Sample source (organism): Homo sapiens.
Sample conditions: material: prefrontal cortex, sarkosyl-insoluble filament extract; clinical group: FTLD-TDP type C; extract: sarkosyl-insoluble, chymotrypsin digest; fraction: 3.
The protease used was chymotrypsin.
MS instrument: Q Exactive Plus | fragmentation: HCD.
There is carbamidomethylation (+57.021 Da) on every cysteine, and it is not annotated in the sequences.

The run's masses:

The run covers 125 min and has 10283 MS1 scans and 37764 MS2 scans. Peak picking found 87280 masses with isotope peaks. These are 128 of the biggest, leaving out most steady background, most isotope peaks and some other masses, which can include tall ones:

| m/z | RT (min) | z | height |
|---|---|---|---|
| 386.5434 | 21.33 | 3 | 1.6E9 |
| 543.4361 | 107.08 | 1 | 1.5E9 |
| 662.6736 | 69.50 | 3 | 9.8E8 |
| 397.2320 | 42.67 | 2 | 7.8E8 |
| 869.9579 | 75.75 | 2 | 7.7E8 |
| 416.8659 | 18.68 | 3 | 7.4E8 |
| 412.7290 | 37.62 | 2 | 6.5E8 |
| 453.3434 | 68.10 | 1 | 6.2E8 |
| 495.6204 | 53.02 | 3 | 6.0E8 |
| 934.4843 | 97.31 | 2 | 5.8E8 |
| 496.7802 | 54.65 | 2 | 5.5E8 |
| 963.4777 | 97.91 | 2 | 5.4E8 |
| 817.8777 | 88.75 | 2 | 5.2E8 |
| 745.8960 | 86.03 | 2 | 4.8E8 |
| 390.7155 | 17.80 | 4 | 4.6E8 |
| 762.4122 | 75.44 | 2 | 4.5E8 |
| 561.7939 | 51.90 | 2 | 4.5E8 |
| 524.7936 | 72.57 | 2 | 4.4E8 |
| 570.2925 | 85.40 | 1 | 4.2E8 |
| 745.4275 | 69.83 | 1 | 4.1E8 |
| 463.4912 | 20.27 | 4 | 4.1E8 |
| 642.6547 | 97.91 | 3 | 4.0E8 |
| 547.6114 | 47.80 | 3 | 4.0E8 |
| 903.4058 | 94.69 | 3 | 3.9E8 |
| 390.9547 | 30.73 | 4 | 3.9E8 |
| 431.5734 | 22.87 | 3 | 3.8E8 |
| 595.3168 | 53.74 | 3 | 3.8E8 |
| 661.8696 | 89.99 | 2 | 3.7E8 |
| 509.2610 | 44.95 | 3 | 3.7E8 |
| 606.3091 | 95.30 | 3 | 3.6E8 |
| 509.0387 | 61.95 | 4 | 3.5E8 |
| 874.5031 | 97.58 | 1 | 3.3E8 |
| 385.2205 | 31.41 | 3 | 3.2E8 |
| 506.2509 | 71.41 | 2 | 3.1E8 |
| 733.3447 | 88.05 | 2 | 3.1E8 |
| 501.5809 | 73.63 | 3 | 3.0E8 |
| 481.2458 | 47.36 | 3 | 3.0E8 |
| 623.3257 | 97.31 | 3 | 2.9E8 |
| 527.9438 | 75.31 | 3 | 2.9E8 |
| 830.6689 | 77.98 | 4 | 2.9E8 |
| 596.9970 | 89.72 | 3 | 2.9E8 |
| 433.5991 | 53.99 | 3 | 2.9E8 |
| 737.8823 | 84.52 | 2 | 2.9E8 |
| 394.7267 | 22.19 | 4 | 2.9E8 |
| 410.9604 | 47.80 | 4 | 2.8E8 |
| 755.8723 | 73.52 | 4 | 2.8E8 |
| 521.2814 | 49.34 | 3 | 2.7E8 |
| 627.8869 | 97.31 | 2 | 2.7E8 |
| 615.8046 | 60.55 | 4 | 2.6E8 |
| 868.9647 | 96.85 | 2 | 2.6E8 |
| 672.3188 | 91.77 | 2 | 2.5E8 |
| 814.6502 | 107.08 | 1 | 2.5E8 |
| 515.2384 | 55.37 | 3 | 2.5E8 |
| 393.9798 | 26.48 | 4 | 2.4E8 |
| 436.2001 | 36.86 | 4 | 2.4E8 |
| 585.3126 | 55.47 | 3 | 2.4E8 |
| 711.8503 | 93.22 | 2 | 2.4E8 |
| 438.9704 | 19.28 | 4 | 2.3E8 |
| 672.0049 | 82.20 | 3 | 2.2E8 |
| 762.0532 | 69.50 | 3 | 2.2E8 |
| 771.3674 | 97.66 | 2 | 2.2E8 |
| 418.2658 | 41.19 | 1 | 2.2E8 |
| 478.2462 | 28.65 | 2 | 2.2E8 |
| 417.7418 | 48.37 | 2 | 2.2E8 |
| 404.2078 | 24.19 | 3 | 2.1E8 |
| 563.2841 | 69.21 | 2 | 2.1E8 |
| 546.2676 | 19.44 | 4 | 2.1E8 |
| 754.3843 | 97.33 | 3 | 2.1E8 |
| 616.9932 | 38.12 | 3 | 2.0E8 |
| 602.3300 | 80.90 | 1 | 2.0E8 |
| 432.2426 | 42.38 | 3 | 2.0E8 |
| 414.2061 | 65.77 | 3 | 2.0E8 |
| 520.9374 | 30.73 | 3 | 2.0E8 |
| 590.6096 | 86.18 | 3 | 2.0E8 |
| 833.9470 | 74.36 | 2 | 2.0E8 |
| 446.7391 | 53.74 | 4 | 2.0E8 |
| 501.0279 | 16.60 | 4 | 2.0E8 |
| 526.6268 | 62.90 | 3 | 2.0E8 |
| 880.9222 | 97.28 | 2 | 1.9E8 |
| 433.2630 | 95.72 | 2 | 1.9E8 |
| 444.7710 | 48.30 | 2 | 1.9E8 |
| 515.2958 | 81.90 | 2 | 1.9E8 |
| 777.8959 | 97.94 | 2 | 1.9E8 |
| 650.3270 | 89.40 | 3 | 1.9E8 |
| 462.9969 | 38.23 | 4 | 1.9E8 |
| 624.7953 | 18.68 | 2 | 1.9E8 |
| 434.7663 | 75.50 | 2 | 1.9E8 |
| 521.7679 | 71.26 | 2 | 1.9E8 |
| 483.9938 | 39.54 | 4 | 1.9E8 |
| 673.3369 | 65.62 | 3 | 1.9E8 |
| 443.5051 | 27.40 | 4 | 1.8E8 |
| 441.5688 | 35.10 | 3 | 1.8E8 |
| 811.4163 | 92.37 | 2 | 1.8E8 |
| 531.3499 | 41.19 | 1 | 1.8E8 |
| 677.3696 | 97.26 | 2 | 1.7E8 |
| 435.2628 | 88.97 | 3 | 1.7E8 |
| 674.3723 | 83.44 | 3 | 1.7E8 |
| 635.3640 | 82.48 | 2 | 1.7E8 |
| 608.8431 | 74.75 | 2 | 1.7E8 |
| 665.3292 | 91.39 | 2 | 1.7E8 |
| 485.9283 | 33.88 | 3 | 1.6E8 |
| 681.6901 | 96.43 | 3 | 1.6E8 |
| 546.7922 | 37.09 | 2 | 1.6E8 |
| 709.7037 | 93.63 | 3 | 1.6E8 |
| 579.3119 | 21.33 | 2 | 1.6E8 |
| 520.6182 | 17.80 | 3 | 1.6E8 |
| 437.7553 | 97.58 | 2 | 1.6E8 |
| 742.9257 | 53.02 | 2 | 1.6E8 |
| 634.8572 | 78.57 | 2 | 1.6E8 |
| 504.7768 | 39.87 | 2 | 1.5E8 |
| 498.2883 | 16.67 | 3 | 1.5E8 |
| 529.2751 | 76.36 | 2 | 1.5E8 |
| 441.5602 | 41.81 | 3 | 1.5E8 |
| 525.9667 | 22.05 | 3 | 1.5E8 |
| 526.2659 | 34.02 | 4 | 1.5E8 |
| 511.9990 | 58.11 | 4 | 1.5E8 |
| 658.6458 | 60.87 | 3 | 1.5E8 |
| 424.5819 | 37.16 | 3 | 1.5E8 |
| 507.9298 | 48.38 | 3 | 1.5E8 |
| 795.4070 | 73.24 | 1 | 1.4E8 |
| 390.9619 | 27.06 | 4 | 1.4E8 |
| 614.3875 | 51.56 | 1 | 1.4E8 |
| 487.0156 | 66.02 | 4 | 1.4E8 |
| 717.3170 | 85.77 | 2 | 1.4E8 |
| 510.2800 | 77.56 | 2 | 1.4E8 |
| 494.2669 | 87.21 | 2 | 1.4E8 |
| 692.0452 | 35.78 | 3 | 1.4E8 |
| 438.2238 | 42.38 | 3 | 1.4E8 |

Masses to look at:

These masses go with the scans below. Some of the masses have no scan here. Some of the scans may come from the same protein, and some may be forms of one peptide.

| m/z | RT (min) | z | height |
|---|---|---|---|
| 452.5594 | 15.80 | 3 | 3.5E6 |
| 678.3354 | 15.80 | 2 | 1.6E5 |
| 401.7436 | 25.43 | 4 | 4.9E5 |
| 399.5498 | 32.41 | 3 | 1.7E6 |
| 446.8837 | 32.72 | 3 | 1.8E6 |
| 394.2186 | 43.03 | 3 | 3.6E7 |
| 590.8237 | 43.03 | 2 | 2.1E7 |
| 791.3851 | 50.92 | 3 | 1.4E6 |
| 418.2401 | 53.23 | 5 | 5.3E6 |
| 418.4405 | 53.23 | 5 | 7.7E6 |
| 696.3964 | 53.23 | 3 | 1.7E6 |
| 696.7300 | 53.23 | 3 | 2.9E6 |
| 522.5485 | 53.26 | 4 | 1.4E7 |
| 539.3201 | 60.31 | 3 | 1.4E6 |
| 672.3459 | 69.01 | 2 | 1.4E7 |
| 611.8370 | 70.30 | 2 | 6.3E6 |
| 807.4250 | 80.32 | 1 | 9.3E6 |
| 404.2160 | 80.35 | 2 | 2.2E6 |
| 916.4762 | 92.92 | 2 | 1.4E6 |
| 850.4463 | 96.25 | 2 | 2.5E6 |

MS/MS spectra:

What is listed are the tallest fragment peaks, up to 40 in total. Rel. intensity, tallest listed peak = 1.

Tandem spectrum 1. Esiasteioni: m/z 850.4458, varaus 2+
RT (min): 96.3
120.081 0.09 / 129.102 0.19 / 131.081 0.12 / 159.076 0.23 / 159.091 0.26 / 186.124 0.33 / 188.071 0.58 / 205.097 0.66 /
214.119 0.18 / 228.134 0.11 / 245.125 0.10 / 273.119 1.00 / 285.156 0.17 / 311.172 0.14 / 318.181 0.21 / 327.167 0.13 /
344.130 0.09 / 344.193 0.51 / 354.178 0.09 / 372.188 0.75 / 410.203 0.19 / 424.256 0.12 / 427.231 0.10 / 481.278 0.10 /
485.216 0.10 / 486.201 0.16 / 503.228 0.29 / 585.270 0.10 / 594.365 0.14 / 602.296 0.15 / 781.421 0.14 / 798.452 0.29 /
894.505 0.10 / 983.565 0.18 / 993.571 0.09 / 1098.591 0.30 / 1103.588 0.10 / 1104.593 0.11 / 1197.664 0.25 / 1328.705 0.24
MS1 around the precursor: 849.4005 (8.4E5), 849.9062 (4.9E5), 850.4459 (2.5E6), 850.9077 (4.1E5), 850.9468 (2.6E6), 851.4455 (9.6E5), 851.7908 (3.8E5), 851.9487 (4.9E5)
Ions assigned: 205.097 y1, 318.181 y2, 798.452 y7, 983.565 y9, 1098.591 y10, 1197.664 y11, 1328.705 y12, 159.076 b2, 273.119 b3, 372.188 b4, 503.228 b5, 602.296 b6, 781.421 y7-NH3, 354.178 b4-H2O, 485.216 b5-H2O, 486.201 b5-NH3, 585.270 b6-NH3, 131.081 a2, 245.125 a3, 344.193 a4, 186.124 int GK, 214.119 int NV, 228.134 int NL, 285.156 int ANV, 311.172 int PVN, 424.256 int PVNL, 481.278 int PVNLG, 594.365 int PVNLGL, 159.091 imm(W)
Suggested sequence: SANVMVDGKPVNLGLW
Confidence: almost certain, 99%
Lower-ranked matches: n/a
Source protein: Ras-related C3 botulinum toxin substrate 1 (RAC1, P63000) (or a close relative)

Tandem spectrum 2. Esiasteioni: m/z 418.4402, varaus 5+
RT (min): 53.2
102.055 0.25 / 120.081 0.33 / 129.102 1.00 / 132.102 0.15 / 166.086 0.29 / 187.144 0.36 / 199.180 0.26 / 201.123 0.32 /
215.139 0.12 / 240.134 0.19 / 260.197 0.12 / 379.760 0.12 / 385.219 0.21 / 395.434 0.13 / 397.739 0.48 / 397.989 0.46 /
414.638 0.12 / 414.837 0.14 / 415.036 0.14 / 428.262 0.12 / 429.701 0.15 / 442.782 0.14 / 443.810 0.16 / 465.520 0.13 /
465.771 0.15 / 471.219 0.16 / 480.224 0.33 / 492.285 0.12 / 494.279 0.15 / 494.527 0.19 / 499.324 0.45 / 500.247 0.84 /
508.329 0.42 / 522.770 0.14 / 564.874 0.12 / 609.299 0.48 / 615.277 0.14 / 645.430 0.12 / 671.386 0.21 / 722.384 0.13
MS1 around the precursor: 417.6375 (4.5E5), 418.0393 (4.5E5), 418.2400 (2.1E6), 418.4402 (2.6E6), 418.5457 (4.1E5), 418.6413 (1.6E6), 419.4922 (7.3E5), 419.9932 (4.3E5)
Ions assigned: 132.102 y1, 260.197 y2, 645.430 y5, 379.760 y6(2+), 443.810 y7(2+), 508.329 y8(2+), 564.874 y9(2+), 385.219 b3, 500.247 b4, 615.277 b5, 429.701 b7(2+), 480.224 b8(2+), 499.324 y4-H2O, 471.219 b8-H2O(2+), 201.123 a2, 414.638 precursor-H2O(5+), 414.837 precursor-NH3(5+), 187.144 int TI-CO, 215.139 int TI, 102.055 imm(E), 415.036 precursor-NH3(5+) isotope
Suggested sequence: DLRDDKDTIEKLKEKKL via the M+1 peak
Confidence: almost certain, 99%
Lower-ranked matches: n/a
Source protein: Ras-related C3 botulinum toxin substrate 1 (RAC1, P63000) (or a close relative)

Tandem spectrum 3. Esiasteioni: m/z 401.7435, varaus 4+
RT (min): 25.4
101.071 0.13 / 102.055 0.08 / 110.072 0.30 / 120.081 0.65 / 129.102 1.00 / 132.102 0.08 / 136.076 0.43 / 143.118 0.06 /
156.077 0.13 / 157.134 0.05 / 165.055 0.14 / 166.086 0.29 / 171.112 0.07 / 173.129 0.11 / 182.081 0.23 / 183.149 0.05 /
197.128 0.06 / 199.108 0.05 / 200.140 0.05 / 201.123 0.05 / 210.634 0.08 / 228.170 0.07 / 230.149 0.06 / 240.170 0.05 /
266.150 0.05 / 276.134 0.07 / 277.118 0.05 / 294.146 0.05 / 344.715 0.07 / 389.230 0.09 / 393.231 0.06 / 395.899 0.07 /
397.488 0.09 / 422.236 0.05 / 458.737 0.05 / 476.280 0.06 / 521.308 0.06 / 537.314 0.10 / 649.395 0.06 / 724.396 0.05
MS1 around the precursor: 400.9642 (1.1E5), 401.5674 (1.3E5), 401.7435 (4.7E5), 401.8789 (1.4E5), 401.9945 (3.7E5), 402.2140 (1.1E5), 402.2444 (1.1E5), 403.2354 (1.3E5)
Ions assigned: 166.086 y1, 294.146 y2, 422.236 y3, 521.308 y4, 649.395 y5, 129.102 b2(2+), 276.134 y2-H2O, 277.118 y2-NH3, 240.170 b2-NH3, 724.396 b7-NH3, 397.488 precursor-NH3(4+), 171.112 int PT-CO, 173.129 int SI-CO, 199.108 int PT, 201.123 int SI, 228.170 int KV, 230.149 int TK, 101.071 imm(Q), 120.081 imm(F)
Suggested sequence: KKPTQASITKVKQF
Confidence: highly likely, 90%
Lower-ranked matches: n/a
Source protein: Syntaxin-binding protein 6 (STXBP6, Q8NFX7)

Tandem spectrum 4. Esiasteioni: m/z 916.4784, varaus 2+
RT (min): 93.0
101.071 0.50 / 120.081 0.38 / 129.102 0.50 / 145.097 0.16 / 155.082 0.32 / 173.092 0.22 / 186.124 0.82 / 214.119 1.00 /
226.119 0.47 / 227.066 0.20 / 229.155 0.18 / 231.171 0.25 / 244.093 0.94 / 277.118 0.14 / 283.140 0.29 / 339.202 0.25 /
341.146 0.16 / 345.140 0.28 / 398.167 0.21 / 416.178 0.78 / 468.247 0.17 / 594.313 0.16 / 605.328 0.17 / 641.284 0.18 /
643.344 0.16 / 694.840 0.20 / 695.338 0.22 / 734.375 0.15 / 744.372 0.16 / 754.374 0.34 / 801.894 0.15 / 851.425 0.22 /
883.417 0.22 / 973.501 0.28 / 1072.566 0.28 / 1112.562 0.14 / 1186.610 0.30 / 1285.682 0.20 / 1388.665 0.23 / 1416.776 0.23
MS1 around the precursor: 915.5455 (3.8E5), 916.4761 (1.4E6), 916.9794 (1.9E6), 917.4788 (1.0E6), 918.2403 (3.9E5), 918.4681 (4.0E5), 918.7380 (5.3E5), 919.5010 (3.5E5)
Ions assigned: 231.171 y2, 1416.776 y12, 173.092 b2, 416.178 b4, 641.284 b6, 754.374 b7, 883.417 b8, 1112.562 b10, 1388.665 b12, 694.840 b12(2+), 744.372 b13(2+), 155.082 b2-H2O, 283.140 b3-H2O, 398.167 b4-H2O, 145.097 a2, 339.202 int PQI, 341.146 int QDP, 345.140 int TQD, 468.247 int PQIE, 101.071 imm(Q), 120.081 imm(F), 695.338 b12(2+) isotope
Suggested sequence: ATQDPQIEKTFEVNVL
Confidence: almost certain, 99%
Lower-ranked matches: n/a
Source protein: Estradiol 17-beta-dehydrogenase 11 (HSD17B11, Q8NBQ5)

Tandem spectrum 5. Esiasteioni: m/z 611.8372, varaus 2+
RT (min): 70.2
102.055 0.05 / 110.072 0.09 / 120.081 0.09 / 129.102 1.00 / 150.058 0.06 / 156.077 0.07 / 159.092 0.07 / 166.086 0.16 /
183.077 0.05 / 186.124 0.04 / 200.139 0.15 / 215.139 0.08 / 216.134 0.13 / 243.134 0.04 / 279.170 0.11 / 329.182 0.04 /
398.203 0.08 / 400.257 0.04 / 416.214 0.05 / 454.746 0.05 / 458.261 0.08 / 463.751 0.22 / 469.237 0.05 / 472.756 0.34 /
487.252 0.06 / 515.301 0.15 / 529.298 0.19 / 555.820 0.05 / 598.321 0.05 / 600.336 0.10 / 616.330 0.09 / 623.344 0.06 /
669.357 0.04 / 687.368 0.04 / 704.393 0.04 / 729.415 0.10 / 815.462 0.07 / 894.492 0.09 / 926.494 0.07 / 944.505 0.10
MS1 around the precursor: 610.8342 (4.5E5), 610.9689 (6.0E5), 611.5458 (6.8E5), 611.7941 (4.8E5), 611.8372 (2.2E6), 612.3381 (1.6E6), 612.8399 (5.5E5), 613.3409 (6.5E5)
Ions assigned: 166.086 y1, 279.170 y2, 623.344 y5, 894.492 y8, 329.182 b3, 416.214 b4, 487.252 b5, 600.336 b6, 687.368 b7, 815.462 b8, 944.505 b9, 472.756 b9(2+), 529.298 b10(2+), 183.077 b2-H2O, 398.203 b4-H2O, 469.237 b5-H2O, 669.357 b7-H2O, 926.494 b9-H2O, 463.751 b9-H2O(2+), 102.055 a1, 200.139 int AK, 215.139 int EI-CO, 216.134 int KS, 243.134 int EI, 400.257 int KSAI, 458.261 int ISKE, 120.081 imm(F)
Suggested sequence: [+42.0106]-SAKSAISKEIF
Confidence: almost certain, 99%
Lower-ranked matches: n/a
Source protein: Syntaxin-binding protein 6 (STXBP6, Q8NFX7)

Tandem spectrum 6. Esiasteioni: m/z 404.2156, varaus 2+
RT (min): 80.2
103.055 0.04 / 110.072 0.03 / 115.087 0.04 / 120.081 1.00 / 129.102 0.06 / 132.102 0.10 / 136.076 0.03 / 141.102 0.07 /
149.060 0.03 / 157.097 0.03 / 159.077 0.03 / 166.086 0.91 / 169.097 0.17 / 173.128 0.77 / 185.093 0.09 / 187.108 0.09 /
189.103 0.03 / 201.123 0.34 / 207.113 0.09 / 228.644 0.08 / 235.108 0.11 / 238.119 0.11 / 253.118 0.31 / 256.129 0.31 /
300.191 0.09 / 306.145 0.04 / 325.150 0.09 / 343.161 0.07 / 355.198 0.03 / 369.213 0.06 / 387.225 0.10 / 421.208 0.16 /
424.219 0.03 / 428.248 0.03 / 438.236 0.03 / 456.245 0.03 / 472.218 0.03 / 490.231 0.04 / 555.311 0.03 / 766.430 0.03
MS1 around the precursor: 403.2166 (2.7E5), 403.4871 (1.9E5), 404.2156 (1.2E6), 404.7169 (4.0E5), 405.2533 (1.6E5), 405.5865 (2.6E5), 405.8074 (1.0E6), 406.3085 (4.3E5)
Ions assigned: 166.086 y1, 253.118 y2, 421.208 y4, 201.123 b2, 300.191 b3, 387.225 b4, 555.311 b6, 235.108 y2-H2O, 306.145 y3-H2O, 490.231 y5-H2O, 369.213 b4-H2O, 173.128 a2, 141.102 int PA-CO, 157.097 int SP-CO, 159.077 int AS, 169.097 int PA, 185.093 int SP, 187.108 int VS, 238.119 int SPA-H2O, 256.129 int SPA, 343.161 int SPAS, 355.198 int VSPA, 120.081 imm(F)
Suggested sequence: SLVSPASF
Confidence: almost certain, 98%
Lower-ranked matches: n/a
Source protein: Ras-related C3 botulinum toxin substrate 1 (RAC1, P63000) (or a close relative)

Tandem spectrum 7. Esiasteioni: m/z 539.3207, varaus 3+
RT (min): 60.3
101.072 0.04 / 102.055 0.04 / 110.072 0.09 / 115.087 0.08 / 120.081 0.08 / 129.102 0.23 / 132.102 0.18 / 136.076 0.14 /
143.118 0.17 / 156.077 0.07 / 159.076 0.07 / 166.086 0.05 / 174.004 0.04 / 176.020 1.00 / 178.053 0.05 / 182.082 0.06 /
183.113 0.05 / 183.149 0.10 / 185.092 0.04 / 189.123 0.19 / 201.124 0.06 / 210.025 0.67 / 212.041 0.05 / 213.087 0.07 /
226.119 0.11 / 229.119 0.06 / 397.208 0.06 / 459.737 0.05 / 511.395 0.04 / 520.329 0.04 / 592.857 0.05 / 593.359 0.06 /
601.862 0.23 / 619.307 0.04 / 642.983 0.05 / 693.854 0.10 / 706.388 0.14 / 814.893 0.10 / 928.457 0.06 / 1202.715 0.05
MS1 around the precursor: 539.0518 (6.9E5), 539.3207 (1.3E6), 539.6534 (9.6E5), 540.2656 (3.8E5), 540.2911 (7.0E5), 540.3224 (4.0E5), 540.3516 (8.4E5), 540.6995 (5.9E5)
Ions assigned: 132.102 y1, 189.123 y2, 520.329 b9(2+), 1202.715 b10, 601.862 b10(2+), 397.208 y4-NH3, 592.857 b10-H2O(2+), 101.072 imm(Q), 102.055 imm(E), 136.076 imm(Y), 593.359 b10-H2O(2+) isotope
Suggested sequence: KEKKLTPITYPQGL
Confidence: highly likely, 90%
Lower-ranked matches: n/a
Source protein: Ras-related C3 botulinum toxin substrate 1 (RAC1, P63000)

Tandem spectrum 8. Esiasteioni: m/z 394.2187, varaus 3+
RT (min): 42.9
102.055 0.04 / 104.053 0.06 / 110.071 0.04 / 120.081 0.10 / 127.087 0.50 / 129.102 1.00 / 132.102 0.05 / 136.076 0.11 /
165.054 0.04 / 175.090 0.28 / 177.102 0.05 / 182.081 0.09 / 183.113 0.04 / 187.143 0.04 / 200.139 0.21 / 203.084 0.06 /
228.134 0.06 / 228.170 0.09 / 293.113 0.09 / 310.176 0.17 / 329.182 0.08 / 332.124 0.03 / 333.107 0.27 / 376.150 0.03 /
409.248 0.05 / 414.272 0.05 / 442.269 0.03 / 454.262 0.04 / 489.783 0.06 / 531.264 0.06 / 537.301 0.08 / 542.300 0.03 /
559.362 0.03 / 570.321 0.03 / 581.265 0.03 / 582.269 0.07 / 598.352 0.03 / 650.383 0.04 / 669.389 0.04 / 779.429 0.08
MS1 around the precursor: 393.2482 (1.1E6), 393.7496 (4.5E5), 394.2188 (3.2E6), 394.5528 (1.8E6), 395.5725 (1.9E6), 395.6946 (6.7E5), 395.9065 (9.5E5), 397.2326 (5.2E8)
Ions assigned: 182.081 y1, 310.176 y2, 409.248 y3, 537.301 y5, 650.383 y6, 779.429 y7, 454.262 y8(2+), 489.783 y9(2+), 203.084 b2, 531.264 b5, 175.090 a2, 228.134 int GAV, 329.182 int AKE, 102.055 imm(E), 104.053 imm(M), 136.076 imm(Y)
Suggested sequence: AMAKEIGAVKY
Confidence: almost certain, 99%
Lower-ranked matches: n/a
Source protein: Ras-related C3 botulinum toxin substrate 1 (RAC1, P63000)

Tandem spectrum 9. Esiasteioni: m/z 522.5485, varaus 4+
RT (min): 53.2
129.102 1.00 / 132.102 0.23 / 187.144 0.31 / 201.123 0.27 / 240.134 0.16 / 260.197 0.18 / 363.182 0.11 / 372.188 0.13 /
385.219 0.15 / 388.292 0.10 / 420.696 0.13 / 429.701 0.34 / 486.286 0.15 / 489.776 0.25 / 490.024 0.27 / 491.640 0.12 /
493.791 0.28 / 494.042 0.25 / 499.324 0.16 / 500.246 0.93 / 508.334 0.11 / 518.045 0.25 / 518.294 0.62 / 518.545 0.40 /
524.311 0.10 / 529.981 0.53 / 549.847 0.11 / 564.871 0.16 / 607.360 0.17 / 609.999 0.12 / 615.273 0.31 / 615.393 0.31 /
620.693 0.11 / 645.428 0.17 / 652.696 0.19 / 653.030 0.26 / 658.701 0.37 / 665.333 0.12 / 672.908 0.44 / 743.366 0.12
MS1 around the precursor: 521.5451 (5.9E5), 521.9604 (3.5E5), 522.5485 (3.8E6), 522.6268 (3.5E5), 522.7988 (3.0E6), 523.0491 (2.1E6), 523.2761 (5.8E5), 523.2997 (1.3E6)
Ions assigned: 132.102 y1, 260.197 y2, 388.292 y3, 645.428 y5, 508.334 y8(2+), 564.871 y9(2+), 615.393 y10(2+), 672.908 y11(2+), 491.640 y12(3+), 529.981 y13(3+), 493.791 y16(4+), 385.219 b3, 500.246 b4, 615.273 b5, 743.366 b6, 372.188 b6(2+), 429.701 b7(2+), 665.333 b11(2+), 609.999 b15(3+), 652.696 b16(3+), 499.324 y4-H2O, 363.182 b6-H2O(2+), 420.696 b7-H2O(2+), 201.123 a2, 518.045 precursor-H2O(4+), 518.294 precursor-NH3(4+), 494.042 y16(4+) isotope, 518.545 precursor-NH3(4+) isotope, 653.030 b16(3+) isotope
Suggested sequence: DLRDDKDTIEKLKEKKL
Confidence: almost certain, 99%
Lower-ranked matches: n/a
Source protein: Ras-related C3 botulinum toxin substrate 1 (RAC1, P63000) (or a close relative)

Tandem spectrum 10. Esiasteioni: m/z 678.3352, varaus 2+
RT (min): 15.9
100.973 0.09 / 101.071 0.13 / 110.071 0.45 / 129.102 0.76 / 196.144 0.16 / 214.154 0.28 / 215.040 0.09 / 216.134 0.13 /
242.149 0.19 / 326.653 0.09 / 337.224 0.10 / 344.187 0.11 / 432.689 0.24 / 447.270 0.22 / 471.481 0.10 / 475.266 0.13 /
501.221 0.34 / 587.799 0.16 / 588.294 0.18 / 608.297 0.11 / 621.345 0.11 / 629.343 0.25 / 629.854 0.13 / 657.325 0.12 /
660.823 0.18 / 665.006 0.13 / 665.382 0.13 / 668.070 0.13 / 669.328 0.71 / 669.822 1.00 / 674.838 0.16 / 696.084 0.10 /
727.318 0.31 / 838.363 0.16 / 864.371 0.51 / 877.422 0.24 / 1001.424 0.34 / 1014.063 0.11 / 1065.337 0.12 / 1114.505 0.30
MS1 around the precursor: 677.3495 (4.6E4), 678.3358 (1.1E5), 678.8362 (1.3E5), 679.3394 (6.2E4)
Ions assigned: 727.318 y5, 864.371 y6, 432.689 y6(2+), 1001.424 y7, 501.221 y7(2+), 1114.505 y8, 242.149 b2, 629.343 b5, 587.799 b9(2+), 337.224 b3-H2O, 475.266 b4-NH3, 101.071 a1, 214.154 a2, 669.328 precursor-H2O(2+), 669.822 precursor-NH3(2+), 110.071 imm(H)
Suggested sequence: QILHHTCQRY
Confidence: almost certain, 99%
Lower-ranked matches: n/a
Source protein: Syntaxin-binding protein 6 (STXBP6, Q8NFX7)

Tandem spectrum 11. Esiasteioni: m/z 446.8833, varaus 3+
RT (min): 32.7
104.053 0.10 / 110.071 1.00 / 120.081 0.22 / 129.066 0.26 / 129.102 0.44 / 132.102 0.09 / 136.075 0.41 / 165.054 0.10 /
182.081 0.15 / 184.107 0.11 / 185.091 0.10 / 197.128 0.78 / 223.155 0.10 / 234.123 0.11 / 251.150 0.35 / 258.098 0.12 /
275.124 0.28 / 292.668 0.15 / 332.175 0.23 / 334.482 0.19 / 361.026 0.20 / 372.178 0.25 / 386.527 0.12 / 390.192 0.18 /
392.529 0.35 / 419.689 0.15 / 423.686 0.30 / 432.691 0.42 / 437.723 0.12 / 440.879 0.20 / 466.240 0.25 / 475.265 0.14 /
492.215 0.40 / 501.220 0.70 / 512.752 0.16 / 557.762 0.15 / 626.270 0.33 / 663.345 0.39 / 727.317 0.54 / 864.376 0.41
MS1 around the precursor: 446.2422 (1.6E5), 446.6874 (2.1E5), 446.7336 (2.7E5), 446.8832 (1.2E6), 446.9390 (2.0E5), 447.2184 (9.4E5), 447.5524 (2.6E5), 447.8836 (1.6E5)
Relative to scan 10, this peptide measures about 17.03 Da lighter. The peaks in common include scan 10's y5, y6, y6(2+) and y7(2+).
Ions assigned: 182.081 y1, 466.240 y3, 626.270 y4, 727.317 y5, 864.376 y6, 432.691 y6(2+), 501.220 y7(2+), 334.482 y7(3+), 557.762 y8(2+), 372.178 y8(3+), 475.265 b4, 423.686 y6-H2O(2+), 492.215 y7-H2O(2+), 197.128 a2, 440.879 precursor-H2O(3+), 223.155 int LH-CO, 251.150 int LH, 275.124 int HH, 110.071 imm(H), 136.075 imm(Y)
Suggested sequence: [-17.0265]-QILHHTCQRY
Confidence: almost certain, 99%
Lower-ranked matches: n/a
Source protein: Syntaxin-binding protein 6 (STXBP6, Q8NFX7)

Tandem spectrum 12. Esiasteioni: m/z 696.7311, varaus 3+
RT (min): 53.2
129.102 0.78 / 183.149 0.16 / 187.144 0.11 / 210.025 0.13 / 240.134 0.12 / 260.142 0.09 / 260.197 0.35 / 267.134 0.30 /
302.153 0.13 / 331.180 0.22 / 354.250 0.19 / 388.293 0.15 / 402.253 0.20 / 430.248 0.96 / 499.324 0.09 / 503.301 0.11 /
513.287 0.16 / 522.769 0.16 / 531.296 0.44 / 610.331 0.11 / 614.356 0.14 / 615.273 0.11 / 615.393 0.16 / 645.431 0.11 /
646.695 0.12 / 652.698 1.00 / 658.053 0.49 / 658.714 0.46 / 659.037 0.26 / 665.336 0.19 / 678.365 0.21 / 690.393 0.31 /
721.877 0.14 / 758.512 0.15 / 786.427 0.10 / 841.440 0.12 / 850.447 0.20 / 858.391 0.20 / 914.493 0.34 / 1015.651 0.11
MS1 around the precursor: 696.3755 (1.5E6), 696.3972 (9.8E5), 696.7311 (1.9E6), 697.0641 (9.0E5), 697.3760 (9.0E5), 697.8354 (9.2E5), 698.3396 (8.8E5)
Ions assigned: 260.197 y2, 388.293 y3, 645.431 y5, 758.512 y6, 1015.651 y8, 615.393 y10(2+), 658.053 y16(3+), 615.273 b5, 858.391 b7, 665.336 b11(2+), 721.877 b12(2+), 850.447 b14(2+), 914.493 b15(2+), 499.324 y4-H2O, 841.440 b14-H2O(2+), 690.393 precursor-H2O(3+)
Suggested sequence: DLRDDKDTIEKLKEKKL via the M+1 peak
Confidence: highly likely, 90%
Lower-ranked matches: n/a
Source protein: Ras-related C3 botulinum toxin substrate 1 (RAC1, P63000) (or a close relative)

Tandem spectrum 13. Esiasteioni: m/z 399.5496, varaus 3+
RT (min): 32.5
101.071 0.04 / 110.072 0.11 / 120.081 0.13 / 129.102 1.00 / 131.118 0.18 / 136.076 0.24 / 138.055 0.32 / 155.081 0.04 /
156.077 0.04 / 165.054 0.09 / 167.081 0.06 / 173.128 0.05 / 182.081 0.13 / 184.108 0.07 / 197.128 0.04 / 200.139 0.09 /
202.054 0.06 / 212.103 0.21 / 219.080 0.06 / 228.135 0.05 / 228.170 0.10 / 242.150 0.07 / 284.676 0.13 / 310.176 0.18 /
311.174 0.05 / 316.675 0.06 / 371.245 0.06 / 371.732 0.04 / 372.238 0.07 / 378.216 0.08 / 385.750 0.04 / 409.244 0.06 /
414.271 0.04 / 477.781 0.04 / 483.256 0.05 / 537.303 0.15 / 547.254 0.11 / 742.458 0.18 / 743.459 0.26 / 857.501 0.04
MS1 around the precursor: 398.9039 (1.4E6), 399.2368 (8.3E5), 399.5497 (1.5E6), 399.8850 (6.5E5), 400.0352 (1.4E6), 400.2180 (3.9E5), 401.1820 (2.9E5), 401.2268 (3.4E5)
Relative to scan 8, this peptide measures about 15.99 Da heavier. The peaks in common include that scan's y1, y2, y3 and y5. Shifted by that mass: scan 8's b2 to 219.080, b5 to 547.254.
Ions assigned: 182.081 y1, 310.176 y2, 409.244 y3, 537.303 y5, 219.080 b2, 547.254 b5, 155.081 b2-CH4SO, 483.256 b5-CH4SO, 378.216 precursor-CH4SO(3+), 136.076 imm(Y)
Suggested sequence: AM[+15.9949]AKEIGAVKY
Confidence: almost certain, 99%
Lower-ranked matches: n/a
Source protein: Ras-related C3 botulinum toxin substrate 1 (RAC1, P63000)

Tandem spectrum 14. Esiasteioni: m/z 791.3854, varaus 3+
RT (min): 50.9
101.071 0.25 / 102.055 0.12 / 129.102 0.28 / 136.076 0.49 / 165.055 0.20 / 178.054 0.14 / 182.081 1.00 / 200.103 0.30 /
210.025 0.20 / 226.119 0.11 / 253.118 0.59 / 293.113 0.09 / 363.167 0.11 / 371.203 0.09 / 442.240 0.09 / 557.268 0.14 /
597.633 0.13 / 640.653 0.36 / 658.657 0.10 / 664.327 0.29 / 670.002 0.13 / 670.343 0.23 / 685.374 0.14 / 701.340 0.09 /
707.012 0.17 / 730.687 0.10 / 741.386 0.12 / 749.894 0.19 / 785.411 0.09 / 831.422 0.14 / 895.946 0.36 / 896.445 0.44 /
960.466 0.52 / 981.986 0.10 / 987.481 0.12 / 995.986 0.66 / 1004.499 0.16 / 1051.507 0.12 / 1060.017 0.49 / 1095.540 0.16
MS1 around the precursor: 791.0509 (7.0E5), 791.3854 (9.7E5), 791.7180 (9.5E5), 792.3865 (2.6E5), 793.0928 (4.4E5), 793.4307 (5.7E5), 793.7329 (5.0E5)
Ions assigned: 182.081 y1, 253.118 y2, 371.203 b4, 442.240 b5, 557.268 b6, 741.386 b8, 685.374 b13(2+), 749.894 b14(2+), 831.422 b15(2+), 895.946 b16(2+), 960.466 b17(2+), 995.986 b18(2+), 1060.017 b19(2+), 1095.540 b20(2+), 363.167 y3-H2O, 987.481 b18-NH3(2+), 1051.507 b19-NH3(2+), 101.071 a2, 200.103 int AQ, 293.113 int EY, 102.055 imm(E), 136.076 imm(Y), 896.445 b16(2+) isotope
Suggested sequence: AGNKADLANKRMVEYEEAQAY via the M+1 peak
Confidence: almost certain, 99%
Lower-ranked matches: n/a
Source protein: Ras-related protein Rab-5B (RAB5B, P61020)

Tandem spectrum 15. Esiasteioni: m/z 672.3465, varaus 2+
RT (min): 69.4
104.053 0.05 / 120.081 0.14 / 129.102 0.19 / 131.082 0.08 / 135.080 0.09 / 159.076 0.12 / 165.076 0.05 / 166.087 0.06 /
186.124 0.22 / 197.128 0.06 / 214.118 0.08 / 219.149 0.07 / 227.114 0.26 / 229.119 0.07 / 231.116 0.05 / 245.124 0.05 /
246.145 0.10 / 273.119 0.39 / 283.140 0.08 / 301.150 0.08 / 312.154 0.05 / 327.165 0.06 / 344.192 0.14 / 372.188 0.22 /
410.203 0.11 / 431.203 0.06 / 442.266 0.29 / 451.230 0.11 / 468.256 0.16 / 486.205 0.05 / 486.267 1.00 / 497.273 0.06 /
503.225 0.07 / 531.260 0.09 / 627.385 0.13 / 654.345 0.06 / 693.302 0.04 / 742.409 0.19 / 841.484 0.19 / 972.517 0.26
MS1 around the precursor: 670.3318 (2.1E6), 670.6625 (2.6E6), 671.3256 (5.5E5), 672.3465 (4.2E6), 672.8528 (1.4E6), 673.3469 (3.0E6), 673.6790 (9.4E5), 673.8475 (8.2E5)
Compared with scan 1, the neutral mass is about 356.20 Da lighter. The peaks in common include scan 1's b2, b3, b4 and b5. Moved by the same mass: that scan's y10 to 742.409 (y7 here), y11 to 841.484 (y8 here), y12 to 972.517 (y9 here).
Ions assigned: 246.145 y2, 442.266 y4, 627.385 y6, 742.409 y7, 841.484 y8, 972.517 y9, 159.076 b2, 273.119 b3, 372.188 b4, 503.225 b5, 229.119 y2-NH3, 486.205 b5-NH3, 131.082 a2, 245.124 a3, 344.192 a4, 301.150 int DGK, 104.053 imm(M)
Suggested sequence: SANVMVDGKPVNL
Confidence: highly likely, 90%
Lower-ranked matches: n/a
Source protein: Ras-related C3 botulinum toxin substrate 1 (RAC1, P63000) (or a close relative)

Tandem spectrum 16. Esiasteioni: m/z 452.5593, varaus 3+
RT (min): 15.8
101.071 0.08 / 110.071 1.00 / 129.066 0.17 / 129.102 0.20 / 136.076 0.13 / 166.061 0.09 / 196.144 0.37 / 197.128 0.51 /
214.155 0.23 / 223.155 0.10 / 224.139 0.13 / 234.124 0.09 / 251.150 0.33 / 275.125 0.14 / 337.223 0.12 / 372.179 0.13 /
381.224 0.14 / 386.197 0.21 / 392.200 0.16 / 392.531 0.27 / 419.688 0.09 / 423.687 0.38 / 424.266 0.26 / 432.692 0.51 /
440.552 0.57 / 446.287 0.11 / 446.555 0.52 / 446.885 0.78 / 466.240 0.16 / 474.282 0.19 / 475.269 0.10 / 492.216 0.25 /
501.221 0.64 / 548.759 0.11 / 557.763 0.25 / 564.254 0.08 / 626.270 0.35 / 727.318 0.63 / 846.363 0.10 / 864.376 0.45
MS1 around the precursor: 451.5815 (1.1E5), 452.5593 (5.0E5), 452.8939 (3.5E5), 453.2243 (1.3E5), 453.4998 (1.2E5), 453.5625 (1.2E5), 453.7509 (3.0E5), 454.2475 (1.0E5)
Same neutral mass as scan 10, at another charge and at about the same time. Recurring here: that scan's y5, y6, y6(2+) and y7(2+).
Ions assigned: 466.240 y3, 626.270 y4, 727.318 y5, 864.376 y6, 432.692 y6(2+), 501.221 y7(2+), 557.763 y8(2+), 372.179 y8(3+), 846.363 y6-H2O, 423.687 y6-H2O(2+), 492.216 y7-H2O(2+), 548.759 y8-H2O(2+), 224.139 b2-H2O, 337.223 b3-H2O, 474.282 b4-H2O, 475.269 b4-NH3, 101.071 a1, 214.155 a2, 446.555 precursor-H2O(3+), 446.885 precursor-NH3(3+), 223.155 int LH-CO, 251.150 int LH, 275.125 int HH, 110.071 imm(H), 136.076 imm(Y)
Suggested sequence: QILHHTCQRY
Confidence: almost certain, 99%
Lower-ranked matches: n/a
Source protein: Syntaxin-binding protein 6 (STXBP6, Q8NFX7)

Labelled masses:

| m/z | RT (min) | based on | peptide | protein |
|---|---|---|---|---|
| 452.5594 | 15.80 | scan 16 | QILHHTCQRY | STXBP6 |
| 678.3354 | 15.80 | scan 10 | QILHHTCQRY | STXBP6 |
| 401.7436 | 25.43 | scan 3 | KKPTQASITKVKQF | STXBP6 |
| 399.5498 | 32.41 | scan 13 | AM[+15.9949]AKEIGAVKY | RAC1 |
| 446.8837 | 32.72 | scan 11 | [-17.0265]-QILHHTCQRY | STXBP6 |
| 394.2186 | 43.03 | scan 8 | AMAKEIGAVKY | RAC1 |
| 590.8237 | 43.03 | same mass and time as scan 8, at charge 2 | AMAKEIGAVKY | RAC1 |
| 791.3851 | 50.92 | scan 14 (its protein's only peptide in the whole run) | AGNKADLANKRMVEYEEAQAY via the M+1 peak | RAB5B (rests on one peptide) |
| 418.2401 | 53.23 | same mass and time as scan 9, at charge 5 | DLRDDKDTIEKLKEKKL | RAC1 (or a close relative) |
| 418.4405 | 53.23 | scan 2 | DLRDDKDTIEKLKEKKL via the M+1 peak | RAC1 (or a close relative) |
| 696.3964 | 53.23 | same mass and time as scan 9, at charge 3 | DLRDDKDTIEKLKEKKL | RAC1 (or a close relative) |
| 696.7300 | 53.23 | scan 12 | DLRDDKDTIEKLKEKKL via the M+1 peak | RAC1 (or a close relative) |
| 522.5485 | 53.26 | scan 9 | DLRDDKDTIEKLKEKKL | RAC1 (or a close relative) |
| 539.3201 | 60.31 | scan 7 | KEKKLTPITYPQGL | RAC1 |
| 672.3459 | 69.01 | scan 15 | SANVMVDGKPVNL | RAC1 (or a close relative) |
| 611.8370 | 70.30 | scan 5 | [+42.0106]-SAKSAISKEIF | STXBP6 |
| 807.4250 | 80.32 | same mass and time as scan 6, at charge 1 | SLVSPASF | RAC1 (or a close relative) |
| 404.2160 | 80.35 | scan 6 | SLVSPASF | RAC1 (or a close relative) |
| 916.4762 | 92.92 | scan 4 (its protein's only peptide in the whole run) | ATQDPQIEKTFEVNVL | HSD17B11 (rests on one peptide) |
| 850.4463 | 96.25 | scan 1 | SANVMVDGKPVNLGLW | RAC1 (or a close relative) |

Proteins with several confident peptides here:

- Scans 1, 2, 6, 7, 8, 9, 12, 13 and 15: 6 peptides of Ras-related C3 botulinum toxin substrate 1 (RAC1, P63000). These scans cover residues 41-56, 83-90 and 118-154 of its 192 residues. 4 of the peptides could also come from a close relative.
- Scans 3, 5, 10, 11 and 16: 3 peptides of Syntaxin-binding protein 6 (STXBP6, Q8NFX7). These scans cover residues 2-12, 55-68 and 124-133 of its 210 residues.